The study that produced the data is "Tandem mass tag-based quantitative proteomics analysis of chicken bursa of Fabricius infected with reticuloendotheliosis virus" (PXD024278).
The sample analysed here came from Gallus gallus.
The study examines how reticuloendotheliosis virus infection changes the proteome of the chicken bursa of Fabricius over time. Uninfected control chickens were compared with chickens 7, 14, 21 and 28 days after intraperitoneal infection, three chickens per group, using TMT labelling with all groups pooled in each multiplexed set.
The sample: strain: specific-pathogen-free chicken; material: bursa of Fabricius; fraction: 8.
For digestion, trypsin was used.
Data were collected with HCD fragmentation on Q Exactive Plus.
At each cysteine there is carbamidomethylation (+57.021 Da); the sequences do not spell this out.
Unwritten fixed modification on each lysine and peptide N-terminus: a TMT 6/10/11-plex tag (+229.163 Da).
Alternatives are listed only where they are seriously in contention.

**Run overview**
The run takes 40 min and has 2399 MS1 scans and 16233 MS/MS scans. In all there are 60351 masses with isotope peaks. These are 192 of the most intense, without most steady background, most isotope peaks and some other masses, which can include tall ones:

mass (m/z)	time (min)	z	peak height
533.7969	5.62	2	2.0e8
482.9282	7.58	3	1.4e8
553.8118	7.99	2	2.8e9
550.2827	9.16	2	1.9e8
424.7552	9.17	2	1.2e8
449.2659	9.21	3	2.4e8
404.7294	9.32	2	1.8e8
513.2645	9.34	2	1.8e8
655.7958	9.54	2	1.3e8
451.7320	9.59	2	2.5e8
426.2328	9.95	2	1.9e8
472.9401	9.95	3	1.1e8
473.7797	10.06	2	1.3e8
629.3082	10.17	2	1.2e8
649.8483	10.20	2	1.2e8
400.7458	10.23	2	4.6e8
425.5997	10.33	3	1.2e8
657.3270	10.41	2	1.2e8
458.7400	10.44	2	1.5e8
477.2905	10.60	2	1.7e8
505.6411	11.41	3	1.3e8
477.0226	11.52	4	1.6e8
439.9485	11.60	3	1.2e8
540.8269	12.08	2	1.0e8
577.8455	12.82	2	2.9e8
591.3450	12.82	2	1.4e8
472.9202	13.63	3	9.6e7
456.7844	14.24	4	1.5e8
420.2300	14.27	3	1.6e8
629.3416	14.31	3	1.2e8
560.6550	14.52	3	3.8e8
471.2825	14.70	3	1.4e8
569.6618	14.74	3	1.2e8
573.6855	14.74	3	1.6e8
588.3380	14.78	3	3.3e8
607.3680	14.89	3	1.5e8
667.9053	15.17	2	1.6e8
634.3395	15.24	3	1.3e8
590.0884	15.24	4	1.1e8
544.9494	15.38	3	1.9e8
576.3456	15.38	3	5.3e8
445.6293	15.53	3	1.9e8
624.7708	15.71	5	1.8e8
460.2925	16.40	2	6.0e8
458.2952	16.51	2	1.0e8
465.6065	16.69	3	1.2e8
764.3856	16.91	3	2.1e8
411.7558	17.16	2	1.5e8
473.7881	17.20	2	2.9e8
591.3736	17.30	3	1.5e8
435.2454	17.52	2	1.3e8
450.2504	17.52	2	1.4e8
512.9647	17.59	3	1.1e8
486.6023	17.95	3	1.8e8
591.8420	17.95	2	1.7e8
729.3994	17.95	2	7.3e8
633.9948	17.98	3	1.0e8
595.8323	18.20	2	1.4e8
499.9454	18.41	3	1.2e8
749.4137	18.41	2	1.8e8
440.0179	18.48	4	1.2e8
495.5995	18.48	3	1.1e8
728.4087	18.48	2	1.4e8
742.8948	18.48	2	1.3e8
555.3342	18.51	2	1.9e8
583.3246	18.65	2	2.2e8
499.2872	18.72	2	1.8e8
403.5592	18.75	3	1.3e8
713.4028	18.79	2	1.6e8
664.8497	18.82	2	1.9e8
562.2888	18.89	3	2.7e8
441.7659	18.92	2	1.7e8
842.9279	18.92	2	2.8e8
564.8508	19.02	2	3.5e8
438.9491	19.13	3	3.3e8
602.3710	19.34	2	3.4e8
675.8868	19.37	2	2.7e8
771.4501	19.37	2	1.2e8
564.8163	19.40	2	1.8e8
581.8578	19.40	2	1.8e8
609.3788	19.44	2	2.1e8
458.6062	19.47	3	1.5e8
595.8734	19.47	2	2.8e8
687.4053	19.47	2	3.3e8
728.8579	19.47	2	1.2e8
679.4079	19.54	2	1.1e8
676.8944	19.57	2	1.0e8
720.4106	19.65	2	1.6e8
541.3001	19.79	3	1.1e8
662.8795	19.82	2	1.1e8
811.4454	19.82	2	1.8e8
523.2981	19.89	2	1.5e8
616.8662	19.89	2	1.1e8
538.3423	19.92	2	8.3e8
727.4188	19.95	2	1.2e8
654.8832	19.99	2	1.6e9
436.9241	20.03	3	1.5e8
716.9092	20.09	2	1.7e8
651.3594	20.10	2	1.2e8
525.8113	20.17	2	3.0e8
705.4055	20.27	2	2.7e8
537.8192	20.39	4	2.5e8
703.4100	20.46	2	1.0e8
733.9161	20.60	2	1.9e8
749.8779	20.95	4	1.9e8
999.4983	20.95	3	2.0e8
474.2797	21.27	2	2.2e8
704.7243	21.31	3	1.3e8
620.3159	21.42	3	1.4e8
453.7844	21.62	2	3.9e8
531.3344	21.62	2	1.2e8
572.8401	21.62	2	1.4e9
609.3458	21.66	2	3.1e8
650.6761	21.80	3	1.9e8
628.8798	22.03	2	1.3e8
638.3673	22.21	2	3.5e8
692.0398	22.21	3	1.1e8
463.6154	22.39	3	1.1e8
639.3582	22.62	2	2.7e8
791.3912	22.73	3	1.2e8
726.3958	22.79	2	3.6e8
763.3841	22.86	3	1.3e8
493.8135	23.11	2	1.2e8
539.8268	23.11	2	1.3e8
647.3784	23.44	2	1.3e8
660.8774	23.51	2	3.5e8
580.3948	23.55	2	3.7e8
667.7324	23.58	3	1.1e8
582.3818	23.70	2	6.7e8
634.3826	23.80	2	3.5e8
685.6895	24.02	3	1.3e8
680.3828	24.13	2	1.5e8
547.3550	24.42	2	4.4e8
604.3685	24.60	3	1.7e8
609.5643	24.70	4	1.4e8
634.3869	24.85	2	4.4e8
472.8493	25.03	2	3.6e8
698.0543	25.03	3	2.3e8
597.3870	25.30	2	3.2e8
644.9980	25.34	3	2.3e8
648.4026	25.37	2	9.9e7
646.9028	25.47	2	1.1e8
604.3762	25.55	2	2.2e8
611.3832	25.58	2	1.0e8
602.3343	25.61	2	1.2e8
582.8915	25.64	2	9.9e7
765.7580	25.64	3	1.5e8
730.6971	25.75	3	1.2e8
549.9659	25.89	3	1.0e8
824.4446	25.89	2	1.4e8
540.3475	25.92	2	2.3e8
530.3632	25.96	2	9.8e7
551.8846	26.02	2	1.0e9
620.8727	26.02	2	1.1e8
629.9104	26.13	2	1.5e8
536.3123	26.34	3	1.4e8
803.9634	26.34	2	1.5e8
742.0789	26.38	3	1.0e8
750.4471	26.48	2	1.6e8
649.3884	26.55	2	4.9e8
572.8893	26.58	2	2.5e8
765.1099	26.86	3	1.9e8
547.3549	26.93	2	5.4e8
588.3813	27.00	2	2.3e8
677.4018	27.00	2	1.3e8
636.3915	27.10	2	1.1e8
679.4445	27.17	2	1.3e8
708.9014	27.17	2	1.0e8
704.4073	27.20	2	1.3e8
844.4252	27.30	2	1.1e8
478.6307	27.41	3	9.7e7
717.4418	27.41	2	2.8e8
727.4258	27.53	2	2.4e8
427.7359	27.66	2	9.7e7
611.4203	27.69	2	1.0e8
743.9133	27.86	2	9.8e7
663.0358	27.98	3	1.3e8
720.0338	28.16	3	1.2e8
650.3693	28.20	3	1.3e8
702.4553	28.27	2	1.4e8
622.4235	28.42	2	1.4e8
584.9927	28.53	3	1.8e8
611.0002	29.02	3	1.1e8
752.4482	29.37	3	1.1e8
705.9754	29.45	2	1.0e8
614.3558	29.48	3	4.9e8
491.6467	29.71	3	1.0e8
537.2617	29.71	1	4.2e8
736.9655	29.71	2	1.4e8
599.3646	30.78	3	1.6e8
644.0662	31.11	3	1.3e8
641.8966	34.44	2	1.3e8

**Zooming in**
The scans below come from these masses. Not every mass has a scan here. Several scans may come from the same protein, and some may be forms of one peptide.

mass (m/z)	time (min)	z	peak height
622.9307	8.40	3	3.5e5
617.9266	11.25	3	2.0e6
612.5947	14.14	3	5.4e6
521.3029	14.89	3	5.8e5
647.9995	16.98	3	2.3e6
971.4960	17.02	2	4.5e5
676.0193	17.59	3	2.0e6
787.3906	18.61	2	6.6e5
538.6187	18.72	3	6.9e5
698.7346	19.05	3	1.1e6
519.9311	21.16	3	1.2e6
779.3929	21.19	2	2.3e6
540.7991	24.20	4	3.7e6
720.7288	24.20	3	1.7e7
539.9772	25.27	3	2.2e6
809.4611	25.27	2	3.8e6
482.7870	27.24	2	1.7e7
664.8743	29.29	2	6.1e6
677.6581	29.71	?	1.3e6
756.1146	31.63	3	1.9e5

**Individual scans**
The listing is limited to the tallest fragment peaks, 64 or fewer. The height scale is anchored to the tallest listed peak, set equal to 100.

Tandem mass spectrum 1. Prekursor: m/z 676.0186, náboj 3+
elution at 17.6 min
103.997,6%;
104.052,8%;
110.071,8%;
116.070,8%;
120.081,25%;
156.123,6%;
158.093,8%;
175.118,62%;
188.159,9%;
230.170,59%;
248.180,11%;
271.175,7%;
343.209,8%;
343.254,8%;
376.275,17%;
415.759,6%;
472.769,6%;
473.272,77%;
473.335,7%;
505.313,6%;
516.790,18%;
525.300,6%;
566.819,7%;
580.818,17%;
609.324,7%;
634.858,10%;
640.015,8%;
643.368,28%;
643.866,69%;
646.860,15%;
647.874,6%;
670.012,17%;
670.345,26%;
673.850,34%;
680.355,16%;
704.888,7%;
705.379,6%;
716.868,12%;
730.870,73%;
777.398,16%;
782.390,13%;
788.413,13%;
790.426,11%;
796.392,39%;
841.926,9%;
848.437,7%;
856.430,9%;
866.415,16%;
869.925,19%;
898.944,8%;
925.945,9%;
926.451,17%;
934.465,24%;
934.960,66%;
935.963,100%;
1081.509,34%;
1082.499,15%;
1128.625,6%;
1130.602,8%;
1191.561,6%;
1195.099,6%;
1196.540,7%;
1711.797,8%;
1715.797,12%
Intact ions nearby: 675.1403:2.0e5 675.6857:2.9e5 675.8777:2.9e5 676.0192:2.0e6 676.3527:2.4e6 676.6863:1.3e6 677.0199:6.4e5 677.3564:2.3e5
Matched peaks:
Imm-M 104.052
Imm-F 120.081
y(1)-17 158.093
y(1) 175.118
tag ion 230.170
y(2)-17 271.175
b(3)^2 415.759
b(4)^2 473.272
b(5)^2 516.790
b(6)^2 580.818
b(7)^2 609.324
precursor-18^3 670.012
precursor-17^3 670.345
b(8)^2 673.850
y(5) 680.355
b(9)^2 730.870
y(11)^2 777.398
b(10)^2 796.392
y(12)^2 841.926
y(7) 866.415
b(11)^2 869.925
y(9) 1081.509
y(10) 1196.540
Rank 1: NEKDSQGENMFLR - 99%

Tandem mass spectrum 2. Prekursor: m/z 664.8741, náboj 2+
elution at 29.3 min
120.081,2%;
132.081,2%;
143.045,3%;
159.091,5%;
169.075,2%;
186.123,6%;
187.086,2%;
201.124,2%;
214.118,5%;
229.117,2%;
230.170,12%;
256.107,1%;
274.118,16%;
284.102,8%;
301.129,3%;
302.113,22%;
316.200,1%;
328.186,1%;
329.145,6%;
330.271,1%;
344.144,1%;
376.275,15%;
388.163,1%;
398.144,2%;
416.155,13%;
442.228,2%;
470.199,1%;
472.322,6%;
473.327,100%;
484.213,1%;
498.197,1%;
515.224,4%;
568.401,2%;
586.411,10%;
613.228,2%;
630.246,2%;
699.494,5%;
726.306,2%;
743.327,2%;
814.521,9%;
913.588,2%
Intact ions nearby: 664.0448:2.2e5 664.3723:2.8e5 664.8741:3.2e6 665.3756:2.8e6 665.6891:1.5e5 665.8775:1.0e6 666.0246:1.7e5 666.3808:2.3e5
Matched peaks:
tag ion 230.170
y(1) 376.275
y(2) 473.327
y(3)-18 568.401
y(3) 586.411
b(4) 743.327
Rank 1: TCDHLPK - 30%

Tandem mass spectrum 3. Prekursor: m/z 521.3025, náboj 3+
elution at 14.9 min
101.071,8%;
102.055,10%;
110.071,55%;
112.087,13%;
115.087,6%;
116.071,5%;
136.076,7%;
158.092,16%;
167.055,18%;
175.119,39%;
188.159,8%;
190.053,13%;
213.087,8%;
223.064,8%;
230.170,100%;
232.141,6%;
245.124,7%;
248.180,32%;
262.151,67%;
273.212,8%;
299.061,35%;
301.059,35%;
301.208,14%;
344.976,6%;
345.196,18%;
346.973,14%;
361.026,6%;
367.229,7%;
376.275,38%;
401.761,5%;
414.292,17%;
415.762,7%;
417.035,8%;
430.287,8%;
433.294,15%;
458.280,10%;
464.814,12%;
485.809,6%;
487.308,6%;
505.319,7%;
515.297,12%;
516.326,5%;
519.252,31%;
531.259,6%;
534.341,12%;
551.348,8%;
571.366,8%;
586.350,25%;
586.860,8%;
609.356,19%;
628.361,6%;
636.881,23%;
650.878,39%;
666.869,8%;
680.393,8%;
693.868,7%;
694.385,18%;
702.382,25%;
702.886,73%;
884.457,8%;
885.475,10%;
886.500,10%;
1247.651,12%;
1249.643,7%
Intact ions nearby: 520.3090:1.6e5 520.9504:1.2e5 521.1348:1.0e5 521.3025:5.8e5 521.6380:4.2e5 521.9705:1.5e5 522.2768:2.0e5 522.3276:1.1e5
Matched peaks:
Imm-Q 101.071
Imm-E 102.055
Imm-R-17 112.087
y(1)-17 158.092
y(1) 175.119
tag ion 230.170
y(2)-17 245.124
y(2) 262.151
b(1) 345.196
a(2) 430.287
b(2) 458.280
b(4)^2 464.814
precursor-18^3 515.297
y(4) 519.252
b(3) 571.366
y(8)^2 609.356
b(7)^2 650.878
Rank 1: DILKDQESR - 99%

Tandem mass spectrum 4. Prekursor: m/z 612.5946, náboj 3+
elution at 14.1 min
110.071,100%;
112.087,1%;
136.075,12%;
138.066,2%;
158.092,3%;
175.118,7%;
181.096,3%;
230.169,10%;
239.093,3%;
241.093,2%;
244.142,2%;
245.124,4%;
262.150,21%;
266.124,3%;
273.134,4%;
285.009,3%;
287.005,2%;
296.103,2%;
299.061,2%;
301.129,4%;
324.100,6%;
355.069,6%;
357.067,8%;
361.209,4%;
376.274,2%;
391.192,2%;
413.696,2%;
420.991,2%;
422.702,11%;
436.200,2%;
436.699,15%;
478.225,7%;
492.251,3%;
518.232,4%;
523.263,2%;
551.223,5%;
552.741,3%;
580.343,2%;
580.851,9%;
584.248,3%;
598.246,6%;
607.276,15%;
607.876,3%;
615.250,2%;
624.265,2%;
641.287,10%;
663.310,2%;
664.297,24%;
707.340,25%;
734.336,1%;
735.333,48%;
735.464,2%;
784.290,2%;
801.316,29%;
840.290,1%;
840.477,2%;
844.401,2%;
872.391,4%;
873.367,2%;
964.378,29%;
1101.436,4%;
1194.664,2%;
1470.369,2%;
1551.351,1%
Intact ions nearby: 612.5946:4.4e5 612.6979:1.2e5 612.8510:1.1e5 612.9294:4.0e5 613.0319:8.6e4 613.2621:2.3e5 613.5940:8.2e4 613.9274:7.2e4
Matched peaks:
Imm-H 110.071
Imm-R-17 112.087
Imm-Y 136.075
y(1)-17 158.092
y(1) 175.118
tag ion 230.169
y(2)-18 244.142
y(2)-17 245.124
y(2) 262.150
GAH internal 266.124
HY-28 internal 273.134
YC-28 internal 296.103
HY internal 301.129
YC internal 324.100
b(1) 361.209
y(3) 391.192
b(6)^2 436.699
y(4) 478.225
b(2) 492.251
b(7)^2 518.232
y(8)^2 551.223
b(8)^2 598.246
b(3) 607.276
y(10)^2 615.250
y(5)-17 624.265
y(5) 641.287
b(4) 664.297
a(5) 707.340
b(5) 735.333
y(6)-17 784.290
y(6) 801.316
a(6) 844.401
b(6) 872.391
y(7) 964.378
y(8) 1101.436
Rank 1: MMN[+0.9840]GAHYCYSESR - 99%

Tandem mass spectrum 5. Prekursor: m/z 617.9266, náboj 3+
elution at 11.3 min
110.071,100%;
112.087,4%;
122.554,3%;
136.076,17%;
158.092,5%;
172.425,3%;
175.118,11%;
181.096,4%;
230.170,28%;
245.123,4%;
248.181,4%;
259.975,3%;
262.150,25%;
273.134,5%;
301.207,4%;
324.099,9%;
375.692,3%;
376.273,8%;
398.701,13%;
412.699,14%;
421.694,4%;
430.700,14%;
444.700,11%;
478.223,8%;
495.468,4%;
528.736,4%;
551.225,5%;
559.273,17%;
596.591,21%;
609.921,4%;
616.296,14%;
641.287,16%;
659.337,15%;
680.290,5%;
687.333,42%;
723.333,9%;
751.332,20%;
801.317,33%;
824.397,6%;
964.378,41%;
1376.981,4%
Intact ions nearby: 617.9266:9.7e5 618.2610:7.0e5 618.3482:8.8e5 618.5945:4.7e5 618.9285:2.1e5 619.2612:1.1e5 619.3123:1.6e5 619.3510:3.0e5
Compared with scan 4, this peptide measures about 16.00 Da heavier. The peaks in common include scan 4's y(1), y(2), y(4), y(5), y(6), y(7) and y(8)^2. Moved by the same mass, divided by the ion's charge: that scan's b(4) to 680.290, b(5) to 751.332, b(6)^2 to 444.700.
Matched peaks:
Imm-H 110.071
Imm-R-17 112.087
Imm-Y 136.076
y(1)-17 158.092
y(1) 175.118
tag ion 230.170
y(2)-17 245.123
y(2) 262.150
YC internal 324.099
b(6)^2 444.700
y(4) 478.223
y(8)^2 551.225
b(3)-64 559.273
precursor-64^3 596.591
b(4)-64 616.296
y(5) 641.287
b(4) 680.290
b(5)-64 687.333
a(5) 723.333
b(5) 751.332
y(6) 801.317
y(7) 964.378
Rank 1: MM[+15.9949]N[+0.9840]GAHYCYSESR - 55%; else M[+15.9949]MN[+0.9840]GAHYCYSESR - 40%

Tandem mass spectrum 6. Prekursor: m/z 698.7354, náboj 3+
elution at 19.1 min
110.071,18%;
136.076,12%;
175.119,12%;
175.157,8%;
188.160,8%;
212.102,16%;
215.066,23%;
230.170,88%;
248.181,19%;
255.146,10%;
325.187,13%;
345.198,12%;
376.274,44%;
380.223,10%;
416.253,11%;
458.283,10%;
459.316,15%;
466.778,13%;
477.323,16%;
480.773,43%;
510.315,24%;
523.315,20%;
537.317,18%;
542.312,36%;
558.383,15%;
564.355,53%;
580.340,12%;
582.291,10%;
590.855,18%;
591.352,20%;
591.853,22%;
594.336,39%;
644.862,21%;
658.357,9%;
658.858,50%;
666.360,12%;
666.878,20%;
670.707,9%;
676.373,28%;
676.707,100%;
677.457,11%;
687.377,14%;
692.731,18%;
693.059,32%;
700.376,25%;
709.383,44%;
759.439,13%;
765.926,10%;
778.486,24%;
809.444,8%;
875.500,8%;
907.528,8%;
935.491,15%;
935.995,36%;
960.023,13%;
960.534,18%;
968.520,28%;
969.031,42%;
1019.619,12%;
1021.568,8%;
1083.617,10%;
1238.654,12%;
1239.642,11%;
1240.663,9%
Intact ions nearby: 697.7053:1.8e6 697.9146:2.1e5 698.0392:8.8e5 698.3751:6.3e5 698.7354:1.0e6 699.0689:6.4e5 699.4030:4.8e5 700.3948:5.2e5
Matched peaks:
tag ion 230.170
b(1) 345.198
y(1) 376.274
b(3)^2 416.253
y(2)-18 459.316
y(2) 477.323
b(4)^2 480.773
b(5)^2 537.317
y(3) 564.355
b(6)^2 594.336
b(7)^2 658.858
precursor-18^3 692.731
precursor-17^3 693.059
b(8)-18^2 700.376
b(8)^2 709.383
b(9)^2 765.926
y(5) 778.486
b(10)^2 809.444
y(11)^2 875.500
y(6) 907.528
b(4) 960.534
y(7) 1021.568
Rank 1: DKEELNETLSTK - 99%

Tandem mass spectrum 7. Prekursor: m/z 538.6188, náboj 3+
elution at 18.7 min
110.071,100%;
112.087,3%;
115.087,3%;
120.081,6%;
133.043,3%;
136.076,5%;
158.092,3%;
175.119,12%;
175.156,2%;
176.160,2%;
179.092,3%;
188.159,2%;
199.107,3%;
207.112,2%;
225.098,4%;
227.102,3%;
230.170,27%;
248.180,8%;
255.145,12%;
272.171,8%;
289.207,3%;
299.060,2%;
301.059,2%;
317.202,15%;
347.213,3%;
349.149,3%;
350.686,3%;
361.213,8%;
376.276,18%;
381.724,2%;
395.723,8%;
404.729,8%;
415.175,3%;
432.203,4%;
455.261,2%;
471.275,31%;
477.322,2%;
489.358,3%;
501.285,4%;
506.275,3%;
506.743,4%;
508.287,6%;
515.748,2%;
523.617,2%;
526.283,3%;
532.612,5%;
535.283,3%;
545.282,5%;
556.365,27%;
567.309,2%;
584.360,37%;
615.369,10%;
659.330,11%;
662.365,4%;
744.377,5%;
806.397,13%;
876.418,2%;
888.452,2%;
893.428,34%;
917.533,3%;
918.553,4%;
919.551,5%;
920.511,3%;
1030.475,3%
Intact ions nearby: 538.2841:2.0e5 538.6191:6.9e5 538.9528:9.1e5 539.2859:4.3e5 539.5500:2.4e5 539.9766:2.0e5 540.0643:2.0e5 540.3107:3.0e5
Matched peaks:
Imm-H 110.071
Imm-R-17 112.087
Imm-F 120.081
Imm-C(cam) 133.043
y(1)-17 158.092
y(1) 175.119
HS internal 225.098
tag ion 230.170
y(2)-17 255.145
y(2) 272.171
a(1) 289.207
b(1) 317.202
SFN internal 349.149
b(5)^2 361.213
b(6)-18^2 395.723
b(6)^2 404.729
y(3)-17 415.175
y(3) 432.203
b(3) 471.275
y(8)-18^2 506.743
y(8)^2 515.748
b(8)-18^2 526.283
precursor-18^3 532.612
b(8)^2 535.283
y(4) 545.282
a(4) 556.365
b(4) 584.360
y(5) 659.330
y(6) 806.397
y(7) 893.428
Rank 1: SPGIHSFNLCPR - 99%

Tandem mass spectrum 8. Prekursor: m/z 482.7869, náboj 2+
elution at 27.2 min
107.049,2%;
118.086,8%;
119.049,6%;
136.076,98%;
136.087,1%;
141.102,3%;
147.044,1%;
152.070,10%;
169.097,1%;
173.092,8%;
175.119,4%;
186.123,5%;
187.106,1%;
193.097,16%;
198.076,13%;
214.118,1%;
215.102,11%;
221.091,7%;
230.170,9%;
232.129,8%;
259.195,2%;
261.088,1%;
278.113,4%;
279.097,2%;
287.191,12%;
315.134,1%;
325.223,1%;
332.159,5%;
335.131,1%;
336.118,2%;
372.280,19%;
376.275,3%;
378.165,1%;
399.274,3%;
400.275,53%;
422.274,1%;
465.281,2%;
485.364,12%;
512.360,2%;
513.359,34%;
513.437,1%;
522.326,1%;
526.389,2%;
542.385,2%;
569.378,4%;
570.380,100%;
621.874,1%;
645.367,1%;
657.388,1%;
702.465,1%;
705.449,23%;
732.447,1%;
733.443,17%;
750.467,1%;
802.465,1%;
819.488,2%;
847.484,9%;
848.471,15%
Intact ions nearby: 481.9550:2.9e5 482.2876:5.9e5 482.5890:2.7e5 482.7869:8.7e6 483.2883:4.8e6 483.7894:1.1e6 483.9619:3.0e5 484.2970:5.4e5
Matched peaks:
y(1) 118.086
Imm-Y 136.076
GY-28 internal 193.097
y(2)-18 214.118
y(2)-17 215.102
GY internal 221.091
tag ion 230.170
y(2) 232.129
a(1) 259.195
YN internal 278.113
b(1) 287.191
GYN internal 335.131
a(2) 372.280
y(3)-17 378.165
b(2) 400.275
a(3) 485.364
b(3) 513.359
a(4) 542.385
b(4) 570.380
a(5) 705.449
b(5) 733.443
a(6) 819.488
b(6) 847.484
Rank 1: GLIGYNV - 50%; else GLLGYNV - 50%

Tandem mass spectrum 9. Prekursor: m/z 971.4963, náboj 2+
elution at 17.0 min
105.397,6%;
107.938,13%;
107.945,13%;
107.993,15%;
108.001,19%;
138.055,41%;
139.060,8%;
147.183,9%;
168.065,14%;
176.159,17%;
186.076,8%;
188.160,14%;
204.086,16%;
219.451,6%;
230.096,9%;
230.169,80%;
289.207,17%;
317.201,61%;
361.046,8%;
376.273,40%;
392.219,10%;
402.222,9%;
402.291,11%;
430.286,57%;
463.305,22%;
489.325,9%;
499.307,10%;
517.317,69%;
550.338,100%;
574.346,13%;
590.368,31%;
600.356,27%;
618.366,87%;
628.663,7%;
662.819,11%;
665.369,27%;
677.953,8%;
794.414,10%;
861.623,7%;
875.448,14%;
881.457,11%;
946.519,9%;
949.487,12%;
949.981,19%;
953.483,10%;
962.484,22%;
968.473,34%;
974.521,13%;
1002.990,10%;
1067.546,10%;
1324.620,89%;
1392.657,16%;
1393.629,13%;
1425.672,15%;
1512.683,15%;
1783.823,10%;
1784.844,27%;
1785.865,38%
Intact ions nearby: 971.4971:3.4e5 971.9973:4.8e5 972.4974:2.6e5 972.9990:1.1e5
Matched peaks:
tag ion 230.169
a(1) 289.207
b(1) 317.201
y(1) 376.273
a(2) 402.291
b(2) 430.286
y(2) 463.305
a(3) 489.325
b(3)-18 499.307
b(3) 517.317
y(3) 550.338
a(4) 590.368
b(4)-18 600.356
b(4) 618.366
y(10)^2 662.819
y(4) 665.369
y(5) 794.414
b(6) 875.448
y(6) 881.457
a(7) 946.519
precursor-18^2 962.484
y(7) 968.473
b(7) 974.521
y(8) 1067.546
y(10) 1324.620
b(11) 1392.657
y(11) 1425.672
y(12) 1512.683
Rank 1: SLSTPCVSSEDSSK - 99%

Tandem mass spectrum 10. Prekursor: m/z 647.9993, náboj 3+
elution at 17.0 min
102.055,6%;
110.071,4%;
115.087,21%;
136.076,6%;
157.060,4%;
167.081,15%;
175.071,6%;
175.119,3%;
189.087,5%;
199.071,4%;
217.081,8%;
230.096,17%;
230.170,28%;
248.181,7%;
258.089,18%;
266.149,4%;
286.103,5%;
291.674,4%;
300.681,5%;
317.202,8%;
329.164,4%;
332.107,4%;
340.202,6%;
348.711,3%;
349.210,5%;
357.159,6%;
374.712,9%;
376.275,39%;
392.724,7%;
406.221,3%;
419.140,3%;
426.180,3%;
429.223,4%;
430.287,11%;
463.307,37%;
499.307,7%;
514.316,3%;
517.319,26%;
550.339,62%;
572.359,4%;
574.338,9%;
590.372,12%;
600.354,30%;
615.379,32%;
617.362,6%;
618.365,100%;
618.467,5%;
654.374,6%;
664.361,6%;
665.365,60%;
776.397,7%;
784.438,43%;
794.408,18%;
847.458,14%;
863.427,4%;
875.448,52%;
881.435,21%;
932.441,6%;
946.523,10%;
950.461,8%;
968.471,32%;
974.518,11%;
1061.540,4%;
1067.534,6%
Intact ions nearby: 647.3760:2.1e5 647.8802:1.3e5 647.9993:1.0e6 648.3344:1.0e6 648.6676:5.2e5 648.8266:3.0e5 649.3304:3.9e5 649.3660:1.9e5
Same neutral mass as scan 9, at another charge and at about the same time. The peaks in common include scan 9's b(7), y(1), y(2), y(3), y(4), y(5), y(7) and y(8).
Matched peaks:
Imm-E 102.055
SS-18 internal 157.060
SS internal 175.071
ST internal 189.087
SE-18 internal 199.071
SE internal 217.081
PC-28 internal 230.096
tag ion 230.170
PC internal 258.089
b(1) 317.202
SED internal 332.107
PCV internal 357.159
y(1) 376.275
SSED internal 419.140
b(2) 430.287
y(2) 463.307
b(3)-18 499.307
b(3) 517.319
y(3) 550.339
a(4) 590.372
b(4)-18 600.354
b(4) 618.365
y(4) 665.365
y(5)-18 776.397
y(5) 794.408
a(6) 847.458
y(6)-18 863.427
b(6) 875.448
y(6) 881.435
a(7) 946.523
y(7)-18 950.461
y(7) 968.471
b(7) 974.518
b(8) 1061.540
y(8) 1067.534
Rank 1: SLSTPCVSSEDSSK - 99%

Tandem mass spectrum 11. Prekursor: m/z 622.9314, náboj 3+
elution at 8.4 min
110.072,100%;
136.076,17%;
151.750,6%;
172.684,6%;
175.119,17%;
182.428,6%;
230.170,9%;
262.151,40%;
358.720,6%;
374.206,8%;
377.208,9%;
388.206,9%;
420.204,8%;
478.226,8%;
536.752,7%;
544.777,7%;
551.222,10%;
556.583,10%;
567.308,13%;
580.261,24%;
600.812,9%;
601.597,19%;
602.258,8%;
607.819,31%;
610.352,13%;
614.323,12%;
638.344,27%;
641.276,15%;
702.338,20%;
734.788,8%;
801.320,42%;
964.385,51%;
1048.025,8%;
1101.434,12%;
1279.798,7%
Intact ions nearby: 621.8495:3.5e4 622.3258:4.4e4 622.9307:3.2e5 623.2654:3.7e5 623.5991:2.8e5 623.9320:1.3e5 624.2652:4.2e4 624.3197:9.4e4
Against scan 4, this peptide measures about 31.01 Da heavier. The peaks in common include scan 4's y(1), y(2), y(4), y(6), y(7), y(8) and y(8)^2.
Matched peaks:
Imm-H 110.072
Imm-Y 136.076
y(1) 175.119
tag ion 230.170
y(2) 262.151
b(1) 377.208
y(4) 478.226
y(8)^2 551.222
precursor-64^3 601.597
y(6) 801.320
y(7) 964.385
y(8) 1101.434
Rank 1: M[+15.9949]M[+15.9949]NGAHYCYSESR - 90%

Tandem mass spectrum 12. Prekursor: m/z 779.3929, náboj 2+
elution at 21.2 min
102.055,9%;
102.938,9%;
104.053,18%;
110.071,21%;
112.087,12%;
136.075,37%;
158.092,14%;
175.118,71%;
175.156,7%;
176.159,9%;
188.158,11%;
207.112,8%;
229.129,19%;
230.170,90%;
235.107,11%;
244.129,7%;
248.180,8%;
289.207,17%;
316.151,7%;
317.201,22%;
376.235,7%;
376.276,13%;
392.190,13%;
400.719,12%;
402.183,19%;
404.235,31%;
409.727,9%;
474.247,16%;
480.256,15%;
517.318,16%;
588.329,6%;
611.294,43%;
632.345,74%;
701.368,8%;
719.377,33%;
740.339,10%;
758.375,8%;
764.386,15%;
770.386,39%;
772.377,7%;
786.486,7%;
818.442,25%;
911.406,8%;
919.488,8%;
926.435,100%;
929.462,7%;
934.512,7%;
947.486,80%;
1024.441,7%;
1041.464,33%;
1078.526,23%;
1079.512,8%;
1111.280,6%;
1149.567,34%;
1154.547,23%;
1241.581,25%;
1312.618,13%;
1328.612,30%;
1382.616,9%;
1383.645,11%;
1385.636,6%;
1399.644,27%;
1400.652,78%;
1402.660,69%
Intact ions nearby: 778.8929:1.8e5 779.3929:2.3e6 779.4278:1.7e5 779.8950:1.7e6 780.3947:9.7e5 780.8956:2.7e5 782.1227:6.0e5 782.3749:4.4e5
Matched peaks:
Imm-E 102.055
Imm-M 104.053
Imm-R-17 112.087
Imm-Y 136.075
y(1)-17 158.092
y(1) 175.118
AY-28 internal 207.112
y(2)-17 229.129
tag ion 230.170
AY internal 235.107
a(1) 289.207
SLD internal 316.151
b(1) 317.201
a(2) 376.235
y(3)-17 392.190
b(2) 404.235
y(4) 480.256
b(3) 517.318
y(5) 611.294
b(4) 632.345
b(5)-18 701.368
b(5) 719.377
y(6) 740.339
precursor-18^2 770.386
b(6) 818.442
a(7) 919.488
y(8) 926.435
b(7) 947.486
y(9)-17 1024.441
y(9) 1041.464
b(8) 1078.526
b(9) 1149.567
y(10) 1154.547
y(11) 1241.581
b(10) 1312.618
Rank 1: SSLDSVEMAYAR - 99%

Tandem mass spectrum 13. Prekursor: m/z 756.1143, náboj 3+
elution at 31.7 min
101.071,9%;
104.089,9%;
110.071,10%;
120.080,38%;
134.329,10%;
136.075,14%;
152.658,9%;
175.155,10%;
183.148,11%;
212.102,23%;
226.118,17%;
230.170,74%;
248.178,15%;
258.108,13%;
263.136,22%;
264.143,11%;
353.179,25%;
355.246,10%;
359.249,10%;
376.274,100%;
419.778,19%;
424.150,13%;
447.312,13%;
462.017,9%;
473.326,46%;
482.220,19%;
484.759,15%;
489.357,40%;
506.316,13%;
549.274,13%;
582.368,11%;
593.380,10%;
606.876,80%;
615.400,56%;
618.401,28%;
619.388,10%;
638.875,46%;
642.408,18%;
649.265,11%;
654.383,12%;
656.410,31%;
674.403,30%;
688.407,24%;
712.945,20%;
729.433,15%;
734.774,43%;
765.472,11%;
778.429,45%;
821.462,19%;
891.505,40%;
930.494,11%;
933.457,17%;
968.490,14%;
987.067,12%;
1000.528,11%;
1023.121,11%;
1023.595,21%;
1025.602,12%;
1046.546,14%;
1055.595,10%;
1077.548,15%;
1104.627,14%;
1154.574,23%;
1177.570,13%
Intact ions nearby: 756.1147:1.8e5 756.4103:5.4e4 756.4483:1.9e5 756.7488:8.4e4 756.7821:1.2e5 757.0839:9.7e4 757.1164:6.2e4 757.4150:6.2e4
Matched peaks:
Imm-F 120.080
tag ion 230.170
y(1)-17 359.249
y(1) 376.274
y(2) 489.357
y(3) 618.401
b(7)^2 638.875
b(8)^2 688.407
precursor-64^3 734.774
y(4) 778.429
y(5) 891.505
y(7) 1104.627
Rank 1: M[+15.9949]KPALFNVLCEIK - 99%

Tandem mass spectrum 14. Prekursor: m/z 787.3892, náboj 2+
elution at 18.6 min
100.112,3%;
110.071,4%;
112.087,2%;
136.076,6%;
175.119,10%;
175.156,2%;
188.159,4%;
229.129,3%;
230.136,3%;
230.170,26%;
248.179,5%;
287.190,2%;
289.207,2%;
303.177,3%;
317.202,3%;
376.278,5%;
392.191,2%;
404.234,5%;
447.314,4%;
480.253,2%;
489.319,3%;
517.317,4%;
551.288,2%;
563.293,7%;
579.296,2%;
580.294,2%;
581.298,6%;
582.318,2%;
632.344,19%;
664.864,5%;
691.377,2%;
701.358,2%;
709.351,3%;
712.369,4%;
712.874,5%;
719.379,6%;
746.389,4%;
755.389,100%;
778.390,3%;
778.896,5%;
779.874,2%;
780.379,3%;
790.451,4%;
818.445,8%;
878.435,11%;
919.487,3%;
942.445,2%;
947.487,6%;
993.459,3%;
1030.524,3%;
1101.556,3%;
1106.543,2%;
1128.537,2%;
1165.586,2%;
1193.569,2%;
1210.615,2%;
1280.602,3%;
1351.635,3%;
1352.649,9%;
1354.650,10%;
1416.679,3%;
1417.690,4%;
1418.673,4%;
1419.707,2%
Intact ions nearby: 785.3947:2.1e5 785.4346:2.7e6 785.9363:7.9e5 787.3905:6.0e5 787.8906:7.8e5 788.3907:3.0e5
Compared with scan 12, this peptide measures about 15.99 Da heavier. Recurring here: that scan's b(2), b(3), b(4), b(5), b(6), b(7), y(1) and y(4).
Matched peaks:
Imm-R-17 112.087
Imm-Y 136.076
y(1) 175.119
y(2)-17 229.129
tag ion 230.170
a(1) 289.207
b(1) 317.202
y(3)-17 392.191
b(2) 404.234
y(4) 480.253
a(3) 489.319
b(3) 517.317
y(5)-64 563.293
b(4) 632.344
a(5) 691.377
b(5) 719.379
precursor-64^2 755.389
precursor-18^2 778.390
precursor-18^2 M+1 778.896
a(6) 790.451
b(6) 818.445
y(8)-64 878.435
a(7) 919.487
b(7) 947.487
y(9)-64 993.459
b(8)-64 1030.524
b(9)-64 1101.556
y(10)-64 1106.543
Rank 1: SSLDSVEM[+15.9949]AYAR - 99%

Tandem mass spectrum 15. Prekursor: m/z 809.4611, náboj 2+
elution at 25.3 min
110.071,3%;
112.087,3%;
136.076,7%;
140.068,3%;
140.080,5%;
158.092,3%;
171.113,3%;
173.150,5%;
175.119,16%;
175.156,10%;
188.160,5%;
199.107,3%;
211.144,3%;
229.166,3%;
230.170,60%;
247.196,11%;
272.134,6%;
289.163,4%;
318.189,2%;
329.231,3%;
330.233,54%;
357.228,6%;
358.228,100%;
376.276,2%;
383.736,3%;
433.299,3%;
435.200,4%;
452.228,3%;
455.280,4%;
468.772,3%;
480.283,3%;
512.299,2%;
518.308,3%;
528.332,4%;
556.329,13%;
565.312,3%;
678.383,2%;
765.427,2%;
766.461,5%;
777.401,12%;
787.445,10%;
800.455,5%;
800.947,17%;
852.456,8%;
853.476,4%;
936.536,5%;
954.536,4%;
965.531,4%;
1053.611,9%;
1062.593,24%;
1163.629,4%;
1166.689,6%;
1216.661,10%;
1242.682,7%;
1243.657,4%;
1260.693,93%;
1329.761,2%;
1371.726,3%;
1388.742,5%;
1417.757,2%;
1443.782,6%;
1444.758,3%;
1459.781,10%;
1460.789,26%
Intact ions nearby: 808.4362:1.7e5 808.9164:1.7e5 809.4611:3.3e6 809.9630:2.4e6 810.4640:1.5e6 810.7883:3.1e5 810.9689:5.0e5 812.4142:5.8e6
Matched peaks:
Imm-R-17 112.087
Imm-Y 136.076
y(1)-17 158.092
PT-28 internal 171.113
y(1) 175.119
PT internal 199.107
PL internal 211.144
tag ion 230.170
y(2)-17 272.134
y(2) 289.163
a(1) 330.233
b(1) 358.228
y(3)-17 435.200
y(3) 452.228
b(2) 455.280
a(3) 528.332
b(3) 556.329
y(4) 565.312
y(6) 765.427
b(5) 766.461
precursor-18^2 800.455
precursor-17^2 800.947
y(7) 852.456
b(7)-18 936.536
b(7) 954.536
y(8) 965.531
b(8) 1053.611
y(9) 1062.593
y(10) 1163.629
b(9) 1166.689
y(11)-18 1242.682
y(11)-17 1243.657
y(11) 1260.693
b(10) 1329.761
b(11) 1443.782
Rank 1: QPTPLSTVLYNR - 99%

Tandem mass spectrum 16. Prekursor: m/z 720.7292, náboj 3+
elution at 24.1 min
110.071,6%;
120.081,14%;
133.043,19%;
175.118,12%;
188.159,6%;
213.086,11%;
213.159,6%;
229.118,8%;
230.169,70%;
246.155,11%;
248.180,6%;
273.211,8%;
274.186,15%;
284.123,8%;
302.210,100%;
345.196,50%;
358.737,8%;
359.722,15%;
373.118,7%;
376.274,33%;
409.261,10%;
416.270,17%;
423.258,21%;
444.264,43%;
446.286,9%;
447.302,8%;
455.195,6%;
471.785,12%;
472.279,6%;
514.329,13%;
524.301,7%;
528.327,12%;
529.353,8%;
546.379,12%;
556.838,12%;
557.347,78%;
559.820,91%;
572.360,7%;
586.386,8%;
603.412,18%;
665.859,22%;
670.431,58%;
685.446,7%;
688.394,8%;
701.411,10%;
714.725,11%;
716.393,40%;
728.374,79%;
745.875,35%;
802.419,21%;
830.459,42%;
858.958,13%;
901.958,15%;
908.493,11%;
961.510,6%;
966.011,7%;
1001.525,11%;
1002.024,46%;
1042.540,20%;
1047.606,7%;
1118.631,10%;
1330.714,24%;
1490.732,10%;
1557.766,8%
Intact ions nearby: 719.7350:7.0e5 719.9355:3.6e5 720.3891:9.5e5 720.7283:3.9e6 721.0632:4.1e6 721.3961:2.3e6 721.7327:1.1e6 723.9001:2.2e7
Matched peaks:
Imm-C(cam) 133.043
PD internal 213.086
VL internal 213.159
tag ion 230.169
PDA internal 284.123
y(3)^2 302.210
b(1) 345.196
y(4)^2 359.722
CPD internal 373.118
y(1) 376.274
a(2) 416.270
b(2) 444.264
y(6)-18^2 471.785
y(7)^2 524.301
a(3) 529.353
b(3) 557.347
y(8)^2 559.820
y(3)-17 586.386
y(3) 603.412
y(10)^2 665.859
b(4) 670.431
y(4)-17 701.411
precursor-18^3 714.725
y(11)^2 745.875
y(12)^2 802.419
b(5) 830.459
y(13)^2 858.958
y(14)^2 908.493
b(7) 1042.540
y(7) 1047.606
y(8) 1118.631
y(10) 1330.714
y(11) 1490.732
b(12) 1557.766
Rank 1: DVLICPDASLEDARK - 99%

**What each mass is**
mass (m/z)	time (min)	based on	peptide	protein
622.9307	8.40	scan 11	M[+15.9949]M[+15.9949]NGAHYCYSESR	PARK7
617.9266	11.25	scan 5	MM[+15.9949]N[+0.9840]GAHYCYSESR (site uncertain)	PARK7
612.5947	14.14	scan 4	MMN[+0.9840]GAHYCYSESR	PARK7
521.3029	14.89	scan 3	DILKDQESR	PARK7
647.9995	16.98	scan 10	SLSTPCVSSEDSSK	HAUS6
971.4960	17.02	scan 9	SLSTPCVSSEDSSK	HAUS6
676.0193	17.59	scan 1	NEKDSQGENMFLR	NUP93
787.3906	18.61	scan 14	SSLDSVEM[+15.9949]AYAR	NUP93
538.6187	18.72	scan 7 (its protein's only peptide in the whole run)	SPGIHSFNLCPR	SYNPO (rests on one peptide)
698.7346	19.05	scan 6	DKEELNETLSTK	HAUS6
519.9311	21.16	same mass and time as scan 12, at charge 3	SSLDSVEMAYAR	NUP93
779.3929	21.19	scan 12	SSLDSVEMAYAR	NUP93
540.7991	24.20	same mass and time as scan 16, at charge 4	DVLICPDASLEDARK	PARK7
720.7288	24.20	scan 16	DVLICPDASLEDARK	PARK7
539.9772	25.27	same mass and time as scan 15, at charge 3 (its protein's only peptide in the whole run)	QPTPLSTVLYNR	NUDCD1 (rests on one peptide)
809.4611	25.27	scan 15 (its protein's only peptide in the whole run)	QPTPLSTVLYNR	NUDCD1 (rests on one peptide)
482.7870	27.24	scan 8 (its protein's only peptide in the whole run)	GLIGYNV (I or L uncertain)	ATP5L (rests on one peptide)
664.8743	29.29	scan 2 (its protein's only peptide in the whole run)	TCDHLPK (only a guess)	NDST4, if the peptide is right (rests on one peptide)
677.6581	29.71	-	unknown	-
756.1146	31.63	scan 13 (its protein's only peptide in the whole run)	M[+15.9949]KPALFNVLCEIK	PBX1A (rests on one peptide)

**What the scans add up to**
- Scans 1, 12 and 14: 2 peptides of Nuclear pore complex protein Nup93 (NUP93, A0A8V1A4I4). These scans cover residues 113-124 and 493-505 of its 756 residues.
- Scans 3, 4, 5, 11 and 16: 3 peptides of Protein/nucleic acid deglycase DJ-1 (PARK7, Q8UW59). These scans cover residues 49-63, 90-98 and 133-145 of its 189 residues.
- Scans 6, 9 and 10: 2 peptides of HAUS augmin like complex subunit 6 (HAUS6, Q5ZKS3). These scans cover residues 708-721 and 915-926 of its 932 residues.